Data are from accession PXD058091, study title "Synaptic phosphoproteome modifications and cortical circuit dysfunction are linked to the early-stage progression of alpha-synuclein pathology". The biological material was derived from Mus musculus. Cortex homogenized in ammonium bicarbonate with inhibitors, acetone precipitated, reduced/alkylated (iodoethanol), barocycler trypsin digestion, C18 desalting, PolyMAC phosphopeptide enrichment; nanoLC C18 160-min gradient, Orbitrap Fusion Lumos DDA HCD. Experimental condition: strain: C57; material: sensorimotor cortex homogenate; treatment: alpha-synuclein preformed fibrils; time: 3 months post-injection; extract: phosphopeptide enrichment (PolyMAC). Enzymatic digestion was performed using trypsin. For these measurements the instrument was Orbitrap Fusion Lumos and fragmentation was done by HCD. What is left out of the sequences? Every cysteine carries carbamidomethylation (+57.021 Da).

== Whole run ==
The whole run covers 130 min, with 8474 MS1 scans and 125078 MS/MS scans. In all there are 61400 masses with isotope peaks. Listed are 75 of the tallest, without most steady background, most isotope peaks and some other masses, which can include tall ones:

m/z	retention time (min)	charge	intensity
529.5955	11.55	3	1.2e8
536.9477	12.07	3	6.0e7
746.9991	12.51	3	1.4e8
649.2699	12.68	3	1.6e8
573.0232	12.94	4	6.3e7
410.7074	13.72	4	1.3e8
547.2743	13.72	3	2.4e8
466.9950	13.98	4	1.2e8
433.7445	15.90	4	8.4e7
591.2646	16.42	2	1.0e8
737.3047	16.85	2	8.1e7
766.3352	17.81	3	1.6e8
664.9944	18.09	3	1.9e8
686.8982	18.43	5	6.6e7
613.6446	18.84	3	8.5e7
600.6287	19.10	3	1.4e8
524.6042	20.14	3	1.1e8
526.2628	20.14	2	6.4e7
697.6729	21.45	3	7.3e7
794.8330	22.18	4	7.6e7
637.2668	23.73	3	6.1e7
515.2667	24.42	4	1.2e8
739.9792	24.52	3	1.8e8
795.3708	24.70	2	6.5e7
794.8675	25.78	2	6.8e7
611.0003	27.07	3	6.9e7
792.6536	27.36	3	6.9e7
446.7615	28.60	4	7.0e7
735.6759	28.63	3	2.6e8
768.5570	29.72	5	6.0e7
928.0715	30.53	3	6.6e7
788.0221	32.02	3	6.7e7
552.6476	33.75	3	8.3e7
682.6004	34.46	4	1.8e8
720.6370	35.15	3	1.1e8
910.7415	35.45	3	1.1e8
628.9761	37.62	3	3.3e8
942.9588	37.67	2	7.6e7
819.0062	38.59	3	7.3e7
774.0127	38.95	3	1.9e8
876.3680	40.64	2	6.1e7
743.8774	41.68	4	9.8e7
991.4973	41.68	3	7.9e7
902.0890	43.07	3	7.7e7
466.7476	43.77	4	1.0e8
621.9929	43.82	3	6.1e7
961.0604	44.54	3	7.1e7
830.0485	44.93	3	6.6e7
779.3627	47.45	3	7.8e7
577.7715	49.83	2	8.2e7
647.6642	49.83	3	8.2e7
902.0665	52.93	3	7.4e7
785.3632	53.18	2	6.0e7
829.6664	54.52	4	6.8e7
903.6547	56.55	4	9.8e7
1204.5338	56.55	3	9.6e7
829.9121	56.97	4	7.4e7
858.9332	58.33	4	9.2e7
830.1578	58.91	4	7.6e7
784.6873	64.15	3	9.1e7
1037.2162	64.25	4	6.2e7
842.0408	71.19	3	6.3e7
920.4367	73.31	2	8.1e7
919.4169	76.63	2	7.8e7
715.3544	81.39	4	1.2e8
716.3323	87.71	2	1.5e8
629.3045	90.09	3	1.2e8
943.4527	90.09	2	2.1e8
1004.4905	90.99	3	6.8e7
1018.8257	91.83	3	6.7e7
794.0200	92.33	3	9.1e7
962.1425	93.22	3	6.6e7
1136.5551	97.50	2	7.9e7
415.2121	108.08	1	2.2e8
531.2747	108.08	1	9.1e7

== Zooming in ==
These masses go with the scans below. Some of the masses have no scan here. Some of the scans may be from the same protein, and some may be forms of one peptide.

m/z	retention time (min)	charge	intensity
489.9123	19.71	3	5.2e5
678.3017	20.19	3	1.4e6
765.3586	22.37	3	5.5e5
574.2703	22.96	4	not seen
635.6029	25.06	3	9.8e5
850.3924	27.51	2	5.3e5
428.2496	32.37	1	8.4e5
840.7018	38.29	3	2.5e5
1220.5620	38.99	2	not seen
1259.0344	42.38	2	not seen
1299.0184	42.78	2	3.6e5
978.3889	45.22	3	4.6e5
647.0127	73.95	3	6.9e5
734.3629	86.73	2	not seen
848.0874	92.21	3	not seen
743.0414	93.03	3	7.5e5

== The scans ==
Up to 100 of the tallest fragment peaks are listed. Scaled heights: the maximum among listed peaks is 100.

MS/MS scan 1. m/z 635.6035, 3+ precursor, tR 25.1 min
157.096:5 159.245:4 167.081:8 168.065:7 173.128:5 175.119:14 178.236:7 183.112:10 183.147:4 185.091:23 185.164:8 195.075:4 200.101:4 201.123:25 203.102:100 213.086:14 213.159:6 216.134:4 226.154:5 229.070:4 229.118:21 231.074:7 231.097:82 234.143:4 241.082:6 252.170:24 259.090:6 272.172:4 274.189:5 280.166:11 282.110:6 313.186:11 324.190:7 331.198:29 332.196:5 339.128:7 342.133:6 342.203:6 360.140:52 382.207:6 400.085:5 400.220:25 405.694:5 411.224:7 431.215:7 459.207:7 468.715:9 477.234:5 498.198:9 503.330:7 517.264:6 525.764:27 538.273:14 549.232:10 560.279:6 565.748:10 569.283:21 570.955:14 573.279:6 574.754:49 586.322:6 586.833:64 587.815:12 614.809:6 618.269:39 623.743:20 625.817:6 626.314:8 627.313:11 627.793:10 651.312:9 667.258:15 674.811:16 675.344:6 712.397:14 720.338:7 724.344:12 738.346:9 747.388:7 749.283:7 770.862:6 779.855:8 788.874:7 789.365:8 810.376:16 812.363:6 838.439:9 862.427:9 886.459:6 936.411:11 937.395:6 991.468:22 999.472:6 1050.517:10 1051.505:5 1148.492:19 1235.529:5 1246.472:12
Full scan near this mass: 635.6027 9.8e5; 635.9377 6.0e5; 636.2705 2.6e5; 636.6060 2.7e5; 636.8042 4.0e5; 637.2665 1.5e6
Best candidate: TEEVLSPDGS(ph)PSKS(ph)PSK [strong]
Source protein: Gamma-adducin (Add3, Q9QYB5)
Annotated peaks:
m/z 203.102: a2+
m/z 231.097: b2+
m/z 360.140: b3+
m/z 574.754: y11-H3PO4++
m/z 618.269: y12-H3PO4++
m/z 331.198: y3+
m/z 400.220: y4-H3PO4+
m/z 201.123: int LS
m/z 185.091: int SP
m/z 229.118: int EV
m/z 623.743: y11++
m/z 1148.492: y11-H3PO4+
m/z 674.811: y13-H3PO4++
m/z 810.376: y7+
m/z 667.258: y12++
m/z 213.086: b2-H2O+
m/z 712.397: y7-H3PO4+
m/z 724.344: y14-H3PO4++
m/z 1246.472: y11+
m/z 936.411: y9-H3PO4+
m/z 313.186: y3-H2O+
m/z 183.112: int LS-H2O
m/z 498.198: y4+
m/z 468.715: y9-H3PO4++
m/z 167.081: int SP-H2O
m/z 185.164: int VL-CO
m/z 459.207: b4+
m/z 324.190: int EVL-H2O
m/z 431.215: a4+
m/z 788.874: y15-H3PO4++
m/z 342.133: b3-H2O+
m/z 213.159: int VL
m/z 259.090: int EE
m/z 342.203: int EVL
m/z 241.082: int EE-H2O
m/z 1235.529: y12-H3PO4+
m/z 173.128: int LS-CO
m/z 405.694: y7++
m/z 157.096: y3-H2O++
m/z 216.134: y2-H2O+
m/z 234.143: y2+

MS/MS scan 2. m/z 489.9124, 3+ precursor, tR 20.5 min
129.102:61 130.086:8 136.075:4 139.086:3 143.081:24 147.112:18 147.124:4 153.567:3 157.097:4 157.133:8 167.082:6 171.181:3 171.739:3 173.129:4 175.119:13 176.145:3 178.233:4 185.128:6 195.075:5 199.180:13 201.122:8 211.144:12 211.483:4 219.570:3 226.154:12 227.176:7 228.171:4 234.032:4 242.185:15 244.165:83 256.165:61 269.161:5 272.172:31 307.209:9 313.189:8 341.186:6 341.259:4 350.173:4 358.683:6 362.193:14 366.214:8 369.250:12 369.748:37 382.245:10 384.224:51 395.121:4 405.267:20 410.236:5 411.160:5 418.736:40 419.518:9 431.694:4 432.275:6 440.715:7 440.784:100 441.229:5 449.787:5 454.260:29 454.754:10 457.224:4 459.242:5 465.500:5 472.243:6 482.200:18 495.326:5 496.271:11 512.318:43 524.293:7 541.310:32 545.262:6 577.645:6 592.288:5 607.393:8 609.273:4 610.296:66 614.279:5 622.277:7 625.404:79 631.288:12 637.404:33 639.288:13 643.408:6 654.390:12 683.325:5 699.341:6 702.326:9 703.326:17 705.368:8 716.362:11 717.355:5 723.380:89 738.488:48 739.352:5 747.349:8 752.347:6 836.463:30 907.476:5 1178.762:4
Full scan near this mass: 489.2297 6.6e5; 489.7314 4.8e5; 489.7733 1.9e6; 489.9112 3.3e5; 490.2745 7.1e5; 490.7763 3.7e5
Best candidate: KKEQSDISIS(ph)PR [moderate]; else KKEQSDIS(ph)ISPR [very weak]
Source protein: Arginine/serine-rich coiled-coil protein 2 (Rsrc2, S4R2L4)
Annotated peaks, taking the likeliest candidate:
m/z 129.102: b2++
m/z 541.310: y5-H3PO4+
m/z 272.172: y2+
m/z 175.119: y1+
m/z 639.288: y5+
m/z 654.390: y6-H3PO4+
m/z 716.362: b6+
m/z 699.341: b6-NH3+
m/z 358.683: b6++
m/z 350.173: b6-NH3++

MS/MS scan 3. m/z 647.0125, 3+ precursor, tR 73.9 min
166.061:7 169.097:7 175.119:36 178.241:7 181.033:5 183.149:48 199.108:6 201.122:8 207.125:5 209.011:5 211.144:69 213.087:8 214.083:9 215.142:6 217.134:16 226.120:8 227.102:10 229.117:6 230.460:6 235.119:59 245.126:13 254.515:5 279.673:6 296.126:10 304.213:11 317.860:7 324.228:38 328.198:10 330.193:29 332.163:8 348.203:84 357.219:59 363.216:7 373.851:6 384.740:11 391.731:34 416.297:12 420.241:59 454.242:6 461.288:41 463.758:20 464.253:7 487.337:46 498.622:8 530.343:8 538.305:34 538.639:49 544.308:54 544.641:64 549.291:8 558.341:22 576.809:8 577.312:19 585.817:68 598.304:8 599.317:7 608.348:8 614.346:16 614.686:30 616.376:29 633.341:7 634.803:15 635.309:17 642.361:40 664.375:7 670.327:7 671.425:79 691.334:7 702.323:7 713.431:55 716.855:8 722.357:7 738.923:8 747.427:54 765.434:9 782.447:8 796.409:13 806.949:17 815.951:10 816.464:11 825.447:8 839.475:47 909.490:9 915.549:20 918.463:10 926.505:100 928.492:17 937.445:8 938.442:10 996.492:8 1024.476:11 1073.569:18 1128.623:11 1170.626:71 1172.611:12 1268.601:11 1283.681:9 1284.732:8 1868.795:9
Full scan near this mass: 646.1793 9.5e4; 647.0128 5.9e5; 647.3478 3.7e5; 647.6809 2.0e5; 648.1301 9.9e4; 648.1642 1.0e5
Best candidate: LPHPILPFSGS(ph)PEALKR [very strong]
Source protein: FYVE, RhoGEF and PH domain-containing protein 6 (Fgd6, Q69ZL1)
Annotated peaks:
m/z 926.505: y9-H3PO4+
m/z 348.203: b3+
m/z 671.425: b6+
m/z 1170.626: y11-H3PO4+
m/z 211.144: b2+
m/z 585.817: y11-H3PO4++
m/z 235.119: int PH
m/z 420.241: y8-H3PO4++
m/z 357.219: y6++
m/z 713.431: y6+
m/z 747.427: y14-H3PO4++
m/z 183.149: a2+
m/z 839.475: y8-H3PO4+
m/z 487.337: y4+
m/z 461.288: int HPIL
m/z 642.361: y12-H3PO4++
m/z 324.228: int PIL
m/z 175.119: y1+
m/z 391.731: y7-H3PO4++
m/z 614.686: prec-H3PO4+++ M+1
m/z 330.193: b3-H2O+
m/z 616.376: y5+
m/z 558.341: b5+
m/z 463.758: y9-H3PO4++
m/z 915.549: b8+
m/z 1073.569: y10-H3PO4+
m/z 635.309: y11++ M+1
m/z 217.134: int PF-CO
m/z 614.346: prec-H3PO4+++
m/z 634.803: y11++
m/z 245.126: int PF
m/z 796.409: y14++
m/z 416.297: y3+
m/z 1128.623: b11-H3PO4+
m/z 1024.476: y9+
m/z 384.740: b7++
m/z 1268.601: y11+
m/z 227.102: int PE
m/z 815.951: y15-H3PO4++
m/z 782.447: y7-H3PO4+
m/z 937.445: y8+
m/z 530.343: a5+
m/z 279.673: b5++
m/z 199.108: int PE-CO
m/z 207.125: int PH-CO

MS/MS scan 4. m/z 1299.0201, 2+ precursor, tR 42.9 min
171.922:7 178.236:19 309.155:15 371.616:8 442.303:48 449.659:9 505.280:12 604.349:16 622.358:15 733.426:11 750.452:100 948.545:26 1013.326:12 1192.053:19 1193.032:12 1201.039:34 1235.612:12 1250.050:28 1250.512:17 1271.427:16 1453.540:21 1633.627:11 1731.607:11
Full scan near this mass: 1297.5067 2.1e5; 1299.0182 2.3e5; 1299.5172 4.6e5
Best candidate: S(ph)NSQCDSHDEEIS(ph)PTPPNPVVK [very weak]; else SNSQCDS(ph)HDEEIS(ph)PTPPNPVVK [very weak]; else SNS(ph)QCDSHDEEIS(ph)PTPPNPVVK [very weak]
Source protein: cAMP-dependent protein kinase type I-beta regulatory subunit (Prkar1b, P12849), if the peptide is right
Annotated peaks, taking the likeliest candidate:
m/z 750.452: y7+
m/z 442.303: y4+
m/z 1250.050: prec-H3PO4++
m/z 948.545: y9+
m/z 604.349: int PPNPVV
m/z 1271.427: b11-H3PO4+
m/z 309.155: int PPN
m/z 505.280: int PPNPV
m/z 1013.326: b9-H3PO4+
m/z 733.426: y7-NH3+

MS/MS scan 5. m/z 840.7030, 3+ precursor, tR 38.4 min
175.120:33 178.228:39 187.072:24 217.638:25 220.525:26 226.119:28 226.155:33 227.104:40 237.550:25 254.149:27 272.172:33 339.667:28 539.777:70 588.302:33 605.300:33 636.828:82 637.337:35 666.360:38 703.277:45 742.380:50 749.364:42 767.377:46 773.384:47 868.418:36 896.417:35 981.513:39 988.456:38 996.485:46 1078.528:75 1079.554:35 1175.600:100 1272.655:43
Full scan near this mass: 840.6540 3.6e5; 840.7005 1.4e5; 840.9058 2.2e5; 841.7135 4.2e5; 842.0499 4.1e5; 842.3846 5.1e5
Best candidate: (ac)-SSDT(ph)S(ph)PAVVTTPPPPSMPHKER [very weak]; else (ac)-S(ph)SDTS(ph)PAVVTTPPPPSMPHKER [very weak]; else (ac)-SSDTS(ph)PAVVTT(ph)PPPPSMPHKER [very weak]; else (ac)-SS(ph)DTS(ph)PAVVTTPPPPSMPHKER [very weak]
Source protein: Gamma-adducin (Add3, Q9QYB5), if the peptide is right
Annotated peaks, taking the likeliest candidate:
m/z 1175.600: y10+
m/z 636.828: y11++
m/z 1078.528: y9+
m/z 539.777: y9++
m/z 1272.655: y11+
m/z 666.360: y5+
m/z 588.302: y10++
m/z 175.120: y1+

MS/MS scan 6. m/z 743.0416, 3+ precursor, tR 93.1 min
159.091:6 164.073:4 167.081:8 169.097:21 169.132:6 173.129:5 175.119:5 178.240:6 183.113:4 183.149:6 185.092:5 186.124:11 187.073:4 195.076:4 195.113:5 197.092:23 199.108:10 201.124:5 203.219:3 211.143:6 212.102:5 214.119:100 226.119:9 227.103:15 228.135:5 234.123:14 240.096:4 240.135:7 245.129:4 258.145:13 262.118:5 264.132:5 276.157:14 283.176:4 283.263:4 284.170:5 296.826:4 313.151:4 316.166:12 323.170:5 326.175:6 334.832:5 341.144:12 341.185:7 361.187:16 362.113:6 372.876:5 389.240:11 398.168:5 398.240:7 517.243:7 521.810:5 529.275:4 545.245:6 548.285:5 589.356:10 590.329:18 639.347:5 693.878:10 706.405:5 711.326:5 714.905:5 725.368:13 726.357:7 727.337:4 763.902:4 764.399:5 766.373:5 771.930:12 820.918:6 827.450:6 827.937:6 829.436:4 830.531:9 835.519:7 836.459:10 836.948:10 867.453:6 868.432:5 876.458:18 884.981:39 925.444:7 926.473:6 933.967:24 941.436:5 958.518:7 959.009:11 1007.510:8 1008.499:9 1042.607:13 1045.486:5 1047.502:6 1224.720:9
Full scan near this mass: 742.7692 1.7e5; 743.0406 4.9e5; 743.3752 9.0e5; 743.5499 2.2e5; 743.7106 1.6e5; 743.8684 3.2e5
Best candidate: VNFPENGFLS(ph)PDKLSLLEK [very strong]
Source protein: DnaJ homolog subfamily A member 1 (Dnaja1, P63037)
Annotated peaks:
m/z 214.119: b2+
m/z 884.981: y16-H3PO4++
m/z 933.967: y16++
m/z 197.092: b2-NH3+
m/z 361.187: b3+
m/z 227.103: int PE
m/z 276.157: y2+
m/z 234.123: int NF-CO
m/z 258.145: y2-H2O+
m/z 1042.607: y9+
m/z 771.930: y14-H3PO4++
m/z 341.144: int PEN
m/z 186.124: a2+
m/z 389.240: y3+
m/z 199.108: int PE-CO
m/z 836.459: y15-H3PO4++
m/z 589.356: y5+
m/z 830.531: y7+
m/z 1224.720: y11-H3PO4+
m/z 925.444: y16-NH3++
m/z 341.185: int PDK
m/z 958.518: y17-H3PO4++
m/z 820.918: y14++
m/z 262.118: int NF
m/z 201.124: int LS
m/z 521.810: y9++
m/z 714.905: y13-H3PO4++
m/z 398.168: int PENG
m/z 173.129: int LS-CO
m/z 764.399: y13++ M+1
m/z 763.902: y13++
m/z 245.129: int FP
m/z 183.113: int LS-H2O

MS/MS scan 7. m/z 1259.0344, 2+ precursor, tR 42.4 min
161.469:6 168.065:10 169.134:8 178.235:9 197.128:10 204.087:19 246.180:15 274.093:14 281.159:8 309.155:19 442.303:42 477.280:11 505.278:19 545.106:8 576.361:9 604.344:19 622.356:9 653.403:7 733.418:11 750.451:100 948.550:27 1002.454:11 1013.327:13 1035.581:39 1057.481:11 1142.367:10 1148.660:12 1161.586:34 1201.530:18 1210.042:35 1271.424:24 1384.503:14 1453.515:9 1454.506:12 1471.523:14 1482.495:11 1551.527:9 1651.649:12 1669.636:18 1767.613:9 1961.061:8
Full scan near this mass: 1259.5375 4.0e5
Best candidate: S(ph)NSQCDSHDEEISPTPPNPVVK [weak]; else SNS(ph)QCDSHDEEISPTPPNPVVK [very weak]; else SNSQCDS(ph)HDEEISPTPPNPVVK [very weak]
Source protein: cAMP-dependent protein kinase type I-beta regulatory subunit (Prkar1b, P12849)
Annotated peaks, taking the likeliest candidate:
m/z 750.451: y7+
m/z 442.303: y4+
m/z 1035.581: y10+
m/z 1210.042: prec-H3PO4++
m/z 948.550: y9+
m/z 1271.424: b11-H3PO4+
m/z 309.155: int PPN
m/z 505.278: int PPNPV
m/z 604.344: int PPNPVV
m/z 1669.636: b15-H3PO4+
m/z 246.180: y2+
m/z 1471.523: b13-H3PO4+
m/z 1384.503: b12-H3PO4+
m/z 1013.327: b9-H3PO4+
m/z 1148.660: y11+
m/z 1002.454: y18-NH3++
m/z 733.418: y7-NH3+
m/z 1482.495: b12+
m/z 197.128: int PV
m/z 1142.367: b10-H3PO4+
m/z 1767.613: b15+
m/z 169.134: int PV-CO
m/z 653.403: y6+

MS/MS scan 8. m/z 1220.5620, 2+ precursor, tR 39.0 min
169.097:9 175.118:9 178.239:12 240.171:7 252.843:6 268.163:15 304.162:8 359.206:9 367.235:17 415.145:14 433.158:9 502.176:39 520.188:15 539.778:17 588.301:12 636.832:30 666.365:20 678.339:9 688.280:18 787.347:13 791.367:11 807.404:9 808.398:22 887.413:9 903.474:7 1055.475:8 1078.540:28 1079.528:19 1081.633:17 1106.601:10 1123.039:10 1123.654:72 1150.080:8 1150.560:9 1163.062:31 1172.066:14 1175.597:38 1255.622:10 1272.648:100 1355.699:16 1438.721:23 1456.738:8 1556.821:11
Best candidate: (ac)-SSDTSPAVVTT(ph)PPPPSMPHKER [strong]
Source protein: Gamma-adducin (Add3, Q9QYB5)
Annotated peaks:
m/z 1272.648: y11+
m/z 502.176: b5-H2O+
m/z 1175.597: y10+
m/z 636.832: y11++
m/z 1078.540: y9+
m/z 666.365: y5+
m/z 688.280: b7+
m/z 367.235: int PAVV
m/z 1355.699: y12-H3PO4+
m/z 520.188: b5+
m/z 268.163: int PAV
m/z 415.145: b4-H2O+
m/z 787.347: b8+
m/z 1255.622: y11-NH3+
m/z 433.158: b4+
m/z 175.118: y1+
m/z 678.339: y12-H3PO4++
m/z 169.097: int PA
m/z 1456.738: y13-H3PO4+
m/z 304.162: y2+

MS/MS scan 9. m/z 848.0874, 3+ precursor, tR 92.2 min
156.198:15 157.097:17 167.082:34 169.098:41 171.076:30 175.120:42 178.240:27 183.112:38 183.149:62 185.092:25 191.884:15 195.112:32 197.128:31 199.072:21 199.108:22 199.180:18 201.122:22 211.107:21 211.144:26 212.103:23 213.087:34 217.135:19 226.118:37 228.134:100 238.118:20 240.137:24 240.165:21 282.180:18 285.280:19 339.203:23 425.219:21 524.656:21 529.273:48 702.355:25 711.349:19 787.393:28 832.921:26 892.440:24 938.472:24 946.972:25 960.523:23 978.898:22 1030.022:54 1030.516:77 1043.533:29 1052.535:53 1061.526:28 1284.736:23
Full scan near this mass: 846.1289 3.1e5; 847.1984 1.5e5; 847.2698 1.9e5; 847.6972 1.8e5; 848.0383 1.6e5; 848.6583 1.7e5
Best candidate: unknown

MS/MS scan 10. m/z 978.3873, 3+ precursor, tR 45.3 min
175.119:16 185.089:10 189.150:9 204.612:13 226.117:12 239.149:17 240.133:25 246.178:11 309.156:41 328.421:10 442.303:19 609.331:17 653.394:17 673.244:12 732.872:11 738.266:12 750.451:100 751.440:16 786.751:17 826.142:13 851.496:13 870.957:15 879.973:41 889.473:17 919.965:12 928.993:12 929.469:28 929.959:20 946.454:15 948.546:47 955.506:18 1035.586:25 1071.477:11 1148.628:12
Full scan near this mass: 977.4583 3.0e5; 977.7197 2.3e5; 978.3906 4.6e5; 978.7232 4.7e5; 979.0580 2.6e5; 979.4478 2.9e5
Best candidate: QKS(ph)NS(ph)QCDS(ph)HDEEISPTPPNPVVK [very weak]; else QKS(ph)NS(ph)QCDSHDEEIS(ph)PTPPNPVVK [very weak]; else QKS(ph)NSQCDS(ph)HDEEIS(ph)PTPPNPVVK [very weak]; else QKSNS(ph)QCDS(ph)HDEEIS(ph)PTPPNPVVK [very weak]
Source protein: cAMP-dependent protein kinase type I-beta regulatory subunit (Prkar1b, P12849), if the peptide is right
Annotated peaks, taking the likeliest candidate:
m/z 750.451: y7+
m/z 948.546: y9+
m/z 309.156: int PPN
m/z 240.133: b2-NH3+
m/z 1035.586: y10+
m/z 442.303: y4+
m/z 653.394: y6+
m/z 239.149: b2-H2O+
m/z 851.496: y8+
m/z 246.178: y2+

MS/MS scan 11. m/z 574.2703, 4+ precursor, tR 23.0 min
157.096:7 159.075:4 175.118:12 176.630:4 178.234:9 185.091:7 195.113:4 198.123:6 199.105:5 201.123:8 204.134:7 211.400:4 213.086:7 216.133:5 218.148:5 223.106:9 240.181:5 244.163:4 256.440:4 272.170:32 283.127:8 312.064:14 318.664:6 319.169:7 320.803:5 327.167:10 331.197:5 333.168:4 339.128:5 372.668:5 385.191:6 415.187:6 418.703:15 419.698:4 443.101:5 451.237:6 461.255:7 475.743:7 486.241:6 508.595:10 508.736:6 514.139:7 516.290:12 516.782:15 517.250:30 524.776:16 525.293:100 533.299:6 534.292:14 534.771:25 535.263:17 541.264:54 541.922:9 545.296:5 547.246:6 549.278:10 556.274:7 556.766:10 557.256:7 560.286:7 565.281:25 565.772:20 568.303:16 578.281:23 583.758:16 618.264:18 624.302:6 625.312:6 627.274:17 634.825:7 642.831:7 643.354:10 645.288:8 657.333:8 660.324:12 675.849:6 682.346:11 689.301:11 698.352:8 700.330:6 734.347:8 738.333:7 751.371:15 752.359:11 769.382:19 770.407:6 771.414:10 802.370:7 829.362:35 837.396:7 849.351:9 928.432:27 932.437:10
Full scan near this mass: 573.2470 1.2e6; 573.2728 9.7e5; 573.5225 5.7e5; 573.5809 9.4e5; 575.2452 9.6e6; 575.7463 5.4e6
Best candidate: SPERTEEVLSPDGS(ph)PSKSPSK [very weak]; else SPERTEEVLSPDGSPSKS(ph)PSK [very weak]; else SPERTEEVLSPDGSPS(ph)KSPSK [very weak]
Source protein: Gamma-adducin (Add3, Q9QYB5)
Annotated peaks, taking the likeliest candidate:
m/z 829.362: b7+
m/z 928.432: b8+
m/z 534.771: y11-H3PO4++
m/z 578.281: y12-H3PO4++
m/z 618.264: y12-H2O++
m/z 627.274: y12++
m/z 583.758: y11++
m/z 185.091: b2+
m/z 634.825: y13-H3PO4++
m/z 157.096: a2+
m/z 556.274: b10-NH3++
m/z 415.187: b7++
m/z 700.330: b6+
m/z 486.241: y10-H3PO4++
m/z 216.133: y2-H2O+
m/z 331.197: y3+

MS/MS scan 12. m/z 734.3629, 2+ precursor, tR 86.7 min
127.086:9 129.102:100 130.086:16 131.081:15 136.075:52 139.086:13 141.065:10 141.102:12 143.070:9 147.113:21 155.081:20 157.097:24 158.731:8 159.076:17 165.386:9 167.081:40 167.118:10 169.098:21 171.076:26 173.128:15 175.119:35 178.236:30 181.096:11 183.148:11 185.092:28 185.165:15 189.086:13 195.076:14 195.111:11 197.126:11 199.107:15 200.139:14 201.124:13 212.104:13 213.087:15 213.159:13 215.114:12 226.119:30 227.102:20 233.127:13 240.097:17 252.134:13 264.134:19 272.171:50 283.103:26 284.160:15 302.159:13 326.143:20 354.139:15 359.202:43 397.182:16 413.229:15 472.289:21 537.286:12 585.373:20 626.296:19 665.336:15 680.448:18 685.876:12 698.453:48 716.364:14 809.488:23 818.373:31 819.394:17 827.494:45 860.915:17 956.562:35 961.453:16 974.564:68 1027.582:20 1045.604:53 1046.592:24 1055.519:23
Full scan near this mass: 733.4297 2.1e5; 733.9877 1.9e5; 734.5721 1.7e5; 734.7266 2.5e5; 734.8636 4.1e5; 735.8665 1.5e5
Best candidate: KKEQSDIS(ph)ISPR [weak]; else KKEQS(ph)DISISPR [very weak]
Source protein: Arginine/serine-rich coiled-coil protein 2 (Rsrc2, S4R2L4)
Annotated peaks, taking the likeliest candidate:
m/z 272.171: y2+
m/z 359.202: y3+
m/z 175.119: y1+
m/z 472.289: y4+
m/z 716.364: b6+

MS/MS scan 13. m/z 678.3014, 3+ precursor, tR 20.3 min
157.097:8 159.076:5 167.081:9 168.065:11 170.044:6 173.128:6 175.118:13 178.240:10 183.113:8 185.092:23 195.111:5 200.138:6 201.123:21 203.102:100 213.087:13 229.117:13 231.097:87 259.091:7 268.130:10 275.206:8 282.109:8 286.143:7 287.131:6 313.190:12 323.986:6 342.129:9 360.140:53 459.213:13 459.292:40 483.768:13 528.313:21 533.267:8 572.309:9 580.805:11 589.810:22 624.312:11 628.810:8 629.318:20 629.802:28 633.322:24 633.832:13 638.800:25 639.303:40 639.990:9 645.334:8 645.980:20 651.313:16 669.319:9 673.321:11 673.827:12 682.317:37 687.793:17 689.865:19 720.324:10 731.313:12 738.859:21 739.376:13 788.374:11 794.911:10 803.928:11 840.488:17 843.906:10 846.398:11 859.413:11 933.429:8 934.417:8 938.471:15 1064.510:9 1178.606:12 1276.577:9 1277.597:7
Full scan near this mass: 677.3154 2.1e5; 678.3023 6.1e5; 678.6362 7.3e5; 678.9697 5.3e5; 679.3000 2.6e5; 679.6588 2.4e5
Relative to scan 1, the neutral mass is about 128.09 Da heavier. The peaks in common include that scan's b2+, b3+ and b4+. Moved by the same mass, divided by the ion's charge: that scan's y3+ to 459.292 (y4+ here), y7+ to 938.471 (y8+ here), y11++ to 687.793 (y12++ here), y12++ to 731.313 (y13++ here).
Best candidate: TEEVLSPDGS(ph)PSKS(ph)PSKK [strong]
Source protein: Gamma-adducin (Add3, Q9QYB5)
Annotated peaks:
m/z 203.102: a2+
m/z 231.097: b2+
m/z 360.140: b3+
m/z 459.292: y4+
m/z 682.317: y13-H3PO4++
m/z 638.800: y12-H3PO4++
m/z 185.092: int SP
m/z 201.123: int LS
m/z 528.313: y5-H3PO4+
m/z 738.859: y14-H3PO4++
m/z 687.793: y12++
m/z 840.488: y8-H3PO4+
m/z 938.471: y8+
m/z 213.087: b2-H2O+
m/z 459.213: b4+
m/z 229.117: int EV
m/z 313.190: int PSK
m/z 731.313: y13++
m/z 342.129: b3-H2O+
m/z 167.081: int SP-H2O
m/z 1064.510: y10-H3PO4+
m/z 1276.577: y12-H3PO4+
m/z 157.097: int SP-CO
m/z 183.113: int LS-H2O
m/z 275.206: y2+
m/z 259.091: int EE
m/z 173.128: int LS-CO

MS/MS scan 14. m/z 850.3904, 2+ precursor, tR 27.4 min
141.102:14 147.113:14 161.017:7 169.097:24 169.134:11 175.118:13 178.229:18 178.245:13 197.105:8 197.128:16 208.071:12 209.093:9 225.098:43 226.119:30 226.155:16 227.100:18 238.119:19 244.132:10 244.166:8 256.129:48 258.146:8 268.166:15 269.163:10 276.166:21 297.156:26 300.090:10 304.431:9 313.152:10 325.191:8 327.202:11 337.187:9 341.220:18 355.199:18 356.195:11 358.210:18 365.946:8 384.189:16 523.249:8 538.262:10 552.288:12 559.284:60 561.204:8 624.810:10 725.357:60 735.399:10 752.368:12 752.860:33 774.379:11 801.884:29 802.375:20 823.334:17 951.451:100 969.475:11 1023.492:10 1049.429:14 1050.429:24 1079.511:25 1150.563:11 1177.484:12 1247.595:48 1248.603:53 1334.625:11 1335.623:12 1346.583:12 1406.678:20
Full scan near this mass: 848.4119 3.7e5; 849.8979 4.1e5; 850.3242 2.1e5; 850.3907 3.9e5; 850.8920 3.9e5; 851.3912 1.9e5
Best candidate: VPASPAGAPEPS(ph)PGETR [very strong]
Source protein: Transmembrane 217, retrotransposed (Tmem271rt, A0A1Y7VLQ2)
Annotated peaks:
m/z 951.451: y9-H3PO4+
m/z 559.284: y5+
m/z 725.357: y7-H3PO4+
m/z 1248.603: y13-H3PO4+ M+1
m/z 256.129: int PAS
m/z 1247.595: y13-H3PO4+
m/z 226.119: int PAG
m/z 297.156: int PAGA
m/z 1079.511: y11-H3PO4+
m/z 276.166: y2+
m/z 238.119: int PAS-H2O
m/z 355.199: b4+
m/z 823.334: y7+
m/z 197.128: b2+
m/z 268.166: b3+
m/z 1049.429: y9+
m/z 175.118: y1+
m/z 1335.623: y14-H3PO4+ M+1
m/z 1177.484: y11+
m/z 1150.563: y12-H3PO4+
m/z 169.134: a2+
m/z 327.202: a4+
m/z 1334.625: y14-H3PO4+
m/z 313.152: int SPAG
m/z 337.187: b4-H2O+
m/z 523.249: int PAGAPE

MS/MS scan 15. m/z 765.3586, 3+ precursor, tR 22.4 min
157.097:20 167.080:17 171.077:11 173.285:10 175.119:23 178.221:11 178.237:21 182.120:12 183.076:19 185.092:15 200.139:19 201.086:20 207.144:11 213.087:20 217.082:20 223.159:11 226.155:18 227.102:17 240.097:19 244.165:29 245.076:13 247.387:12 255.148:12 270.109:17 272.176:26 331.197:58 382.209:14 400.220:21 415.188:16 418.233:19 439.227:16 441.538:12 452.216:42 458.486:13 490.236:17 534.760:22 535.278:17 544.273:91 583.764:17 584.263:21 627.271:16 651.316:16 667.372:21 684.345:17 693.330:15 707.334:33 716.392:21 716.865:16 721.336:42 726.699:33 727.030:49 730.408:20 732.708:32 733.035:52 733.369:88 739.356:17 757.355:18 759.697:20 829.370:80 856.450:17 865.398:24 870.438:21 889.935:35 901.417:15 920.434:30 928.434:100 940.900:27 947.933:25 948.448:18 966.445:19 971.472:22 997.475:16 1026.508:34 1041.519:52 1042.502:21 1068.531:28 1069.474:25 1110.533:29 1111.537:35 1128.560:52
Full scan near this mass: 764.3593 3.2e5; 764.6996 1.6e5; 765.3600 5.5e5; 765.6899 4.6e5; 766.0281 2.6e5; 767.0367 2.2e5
Best candidate: SPERTEEVLSPDGS(ph)PSKSPSK [strong]
Source protein: Gamma-adducin (Add3, Q9QYB5)
Annotated peaks:
m/z 928.434: b8+
m/z 829.370: b7+
m/z 331.197: y3+
m/z 1128.560: b10+
m/z 1041.519: b9+
m/z 1111.537: b10-NH3+
m/z 889.935: b17-H3PO4++
m/z 732.708: prec-H3PO4+++
m/z 1110.533: b10-H2O+
m/z 1068.531: y11-H3PO4+
m/z 1069.474: y10+
m/z 534.760: y11-H3PO4++
m/z 971.472: y10-H3PO4+
m/z 584.263: y11++ M+1
m/z 400.220: y4-H2O+
m/z 730.408: y7+
m/z 157.097: a2+
m/z 418.233: y4+
m/z 270.109: int PDG
m/z 583.764: y11++
m/z 167.080: b2-H2O+
m/z 856.450: y9-H3PO4+
m/z 627.271: y12++
m/z 415.188: b7++
m/z 185.092: b2+

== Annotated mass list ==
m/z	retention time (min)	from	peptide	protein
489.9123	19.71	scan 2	KKEQSDISIS(ph)PR (site uncertain)	Rsrc2
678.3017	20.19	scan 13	TEEVLSPDGS(ph)PSKS(ph)PSKK	Add3
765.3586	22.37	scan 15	SPERTEEVLSPDGS(ph)PSKSPSK	Add3
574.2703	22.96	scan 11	SPERTEEVLSPDGS(ph)PSKSPSK (site uncertain)	Add3
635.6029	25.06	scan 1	TEEVLSPDGS(ph)PSKS(ph)PSK	Add3
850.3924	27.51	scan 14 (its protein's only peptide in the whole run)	VPASPAGAPEPS(ph)PGETR	Tmem271rt (rests on one peptide)
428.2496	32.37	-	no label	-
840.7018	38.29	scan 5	(ac)-SSDT(ph)S(ph)PAVVTTPPPPSMPHKER (only a guess)	Add3, if the peptide is right
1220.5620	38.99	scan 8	(ac)-SSDTSPAVVTT(ph)PPPPSMPHKER	Add3
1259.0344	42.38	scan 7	S(ph)NSQCDSHDEEISPTPPNPVVK (site uncertain)	Prkar1b
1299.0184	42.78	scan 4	S(ph)NSQCDSHDEEIS(ph)PTPPNPVVK (only a guess)	Prkar1b, if the peptide is right
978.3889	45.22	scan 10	QKS(ph)NS(ph)QCDS(ph)HDEEISPTPPNPVVK (only a guess)	Prkar1b, if the peptide is right
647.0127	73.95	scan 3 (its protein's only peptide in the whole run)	LPHPILPFSGS(ph)PEALKR	Fgd6 (rests on one peptide)
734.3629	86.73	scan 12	KKEQSDIS(ph)ISPR (site uncertain)	Rsrc2
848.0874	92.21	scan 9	no label	-
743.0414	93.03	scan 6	VNFPENGFLS(ph)PDKLSLLEK	Dnaja1

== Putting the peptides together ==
- Scans 1, 8, 11, 13 and 15: 4 peptides of Gamma-adducin (Add3, Q9QYB5). These scans cover residues 2-23 and 664-685 of its 706 residues. Scan 5 may belong here too.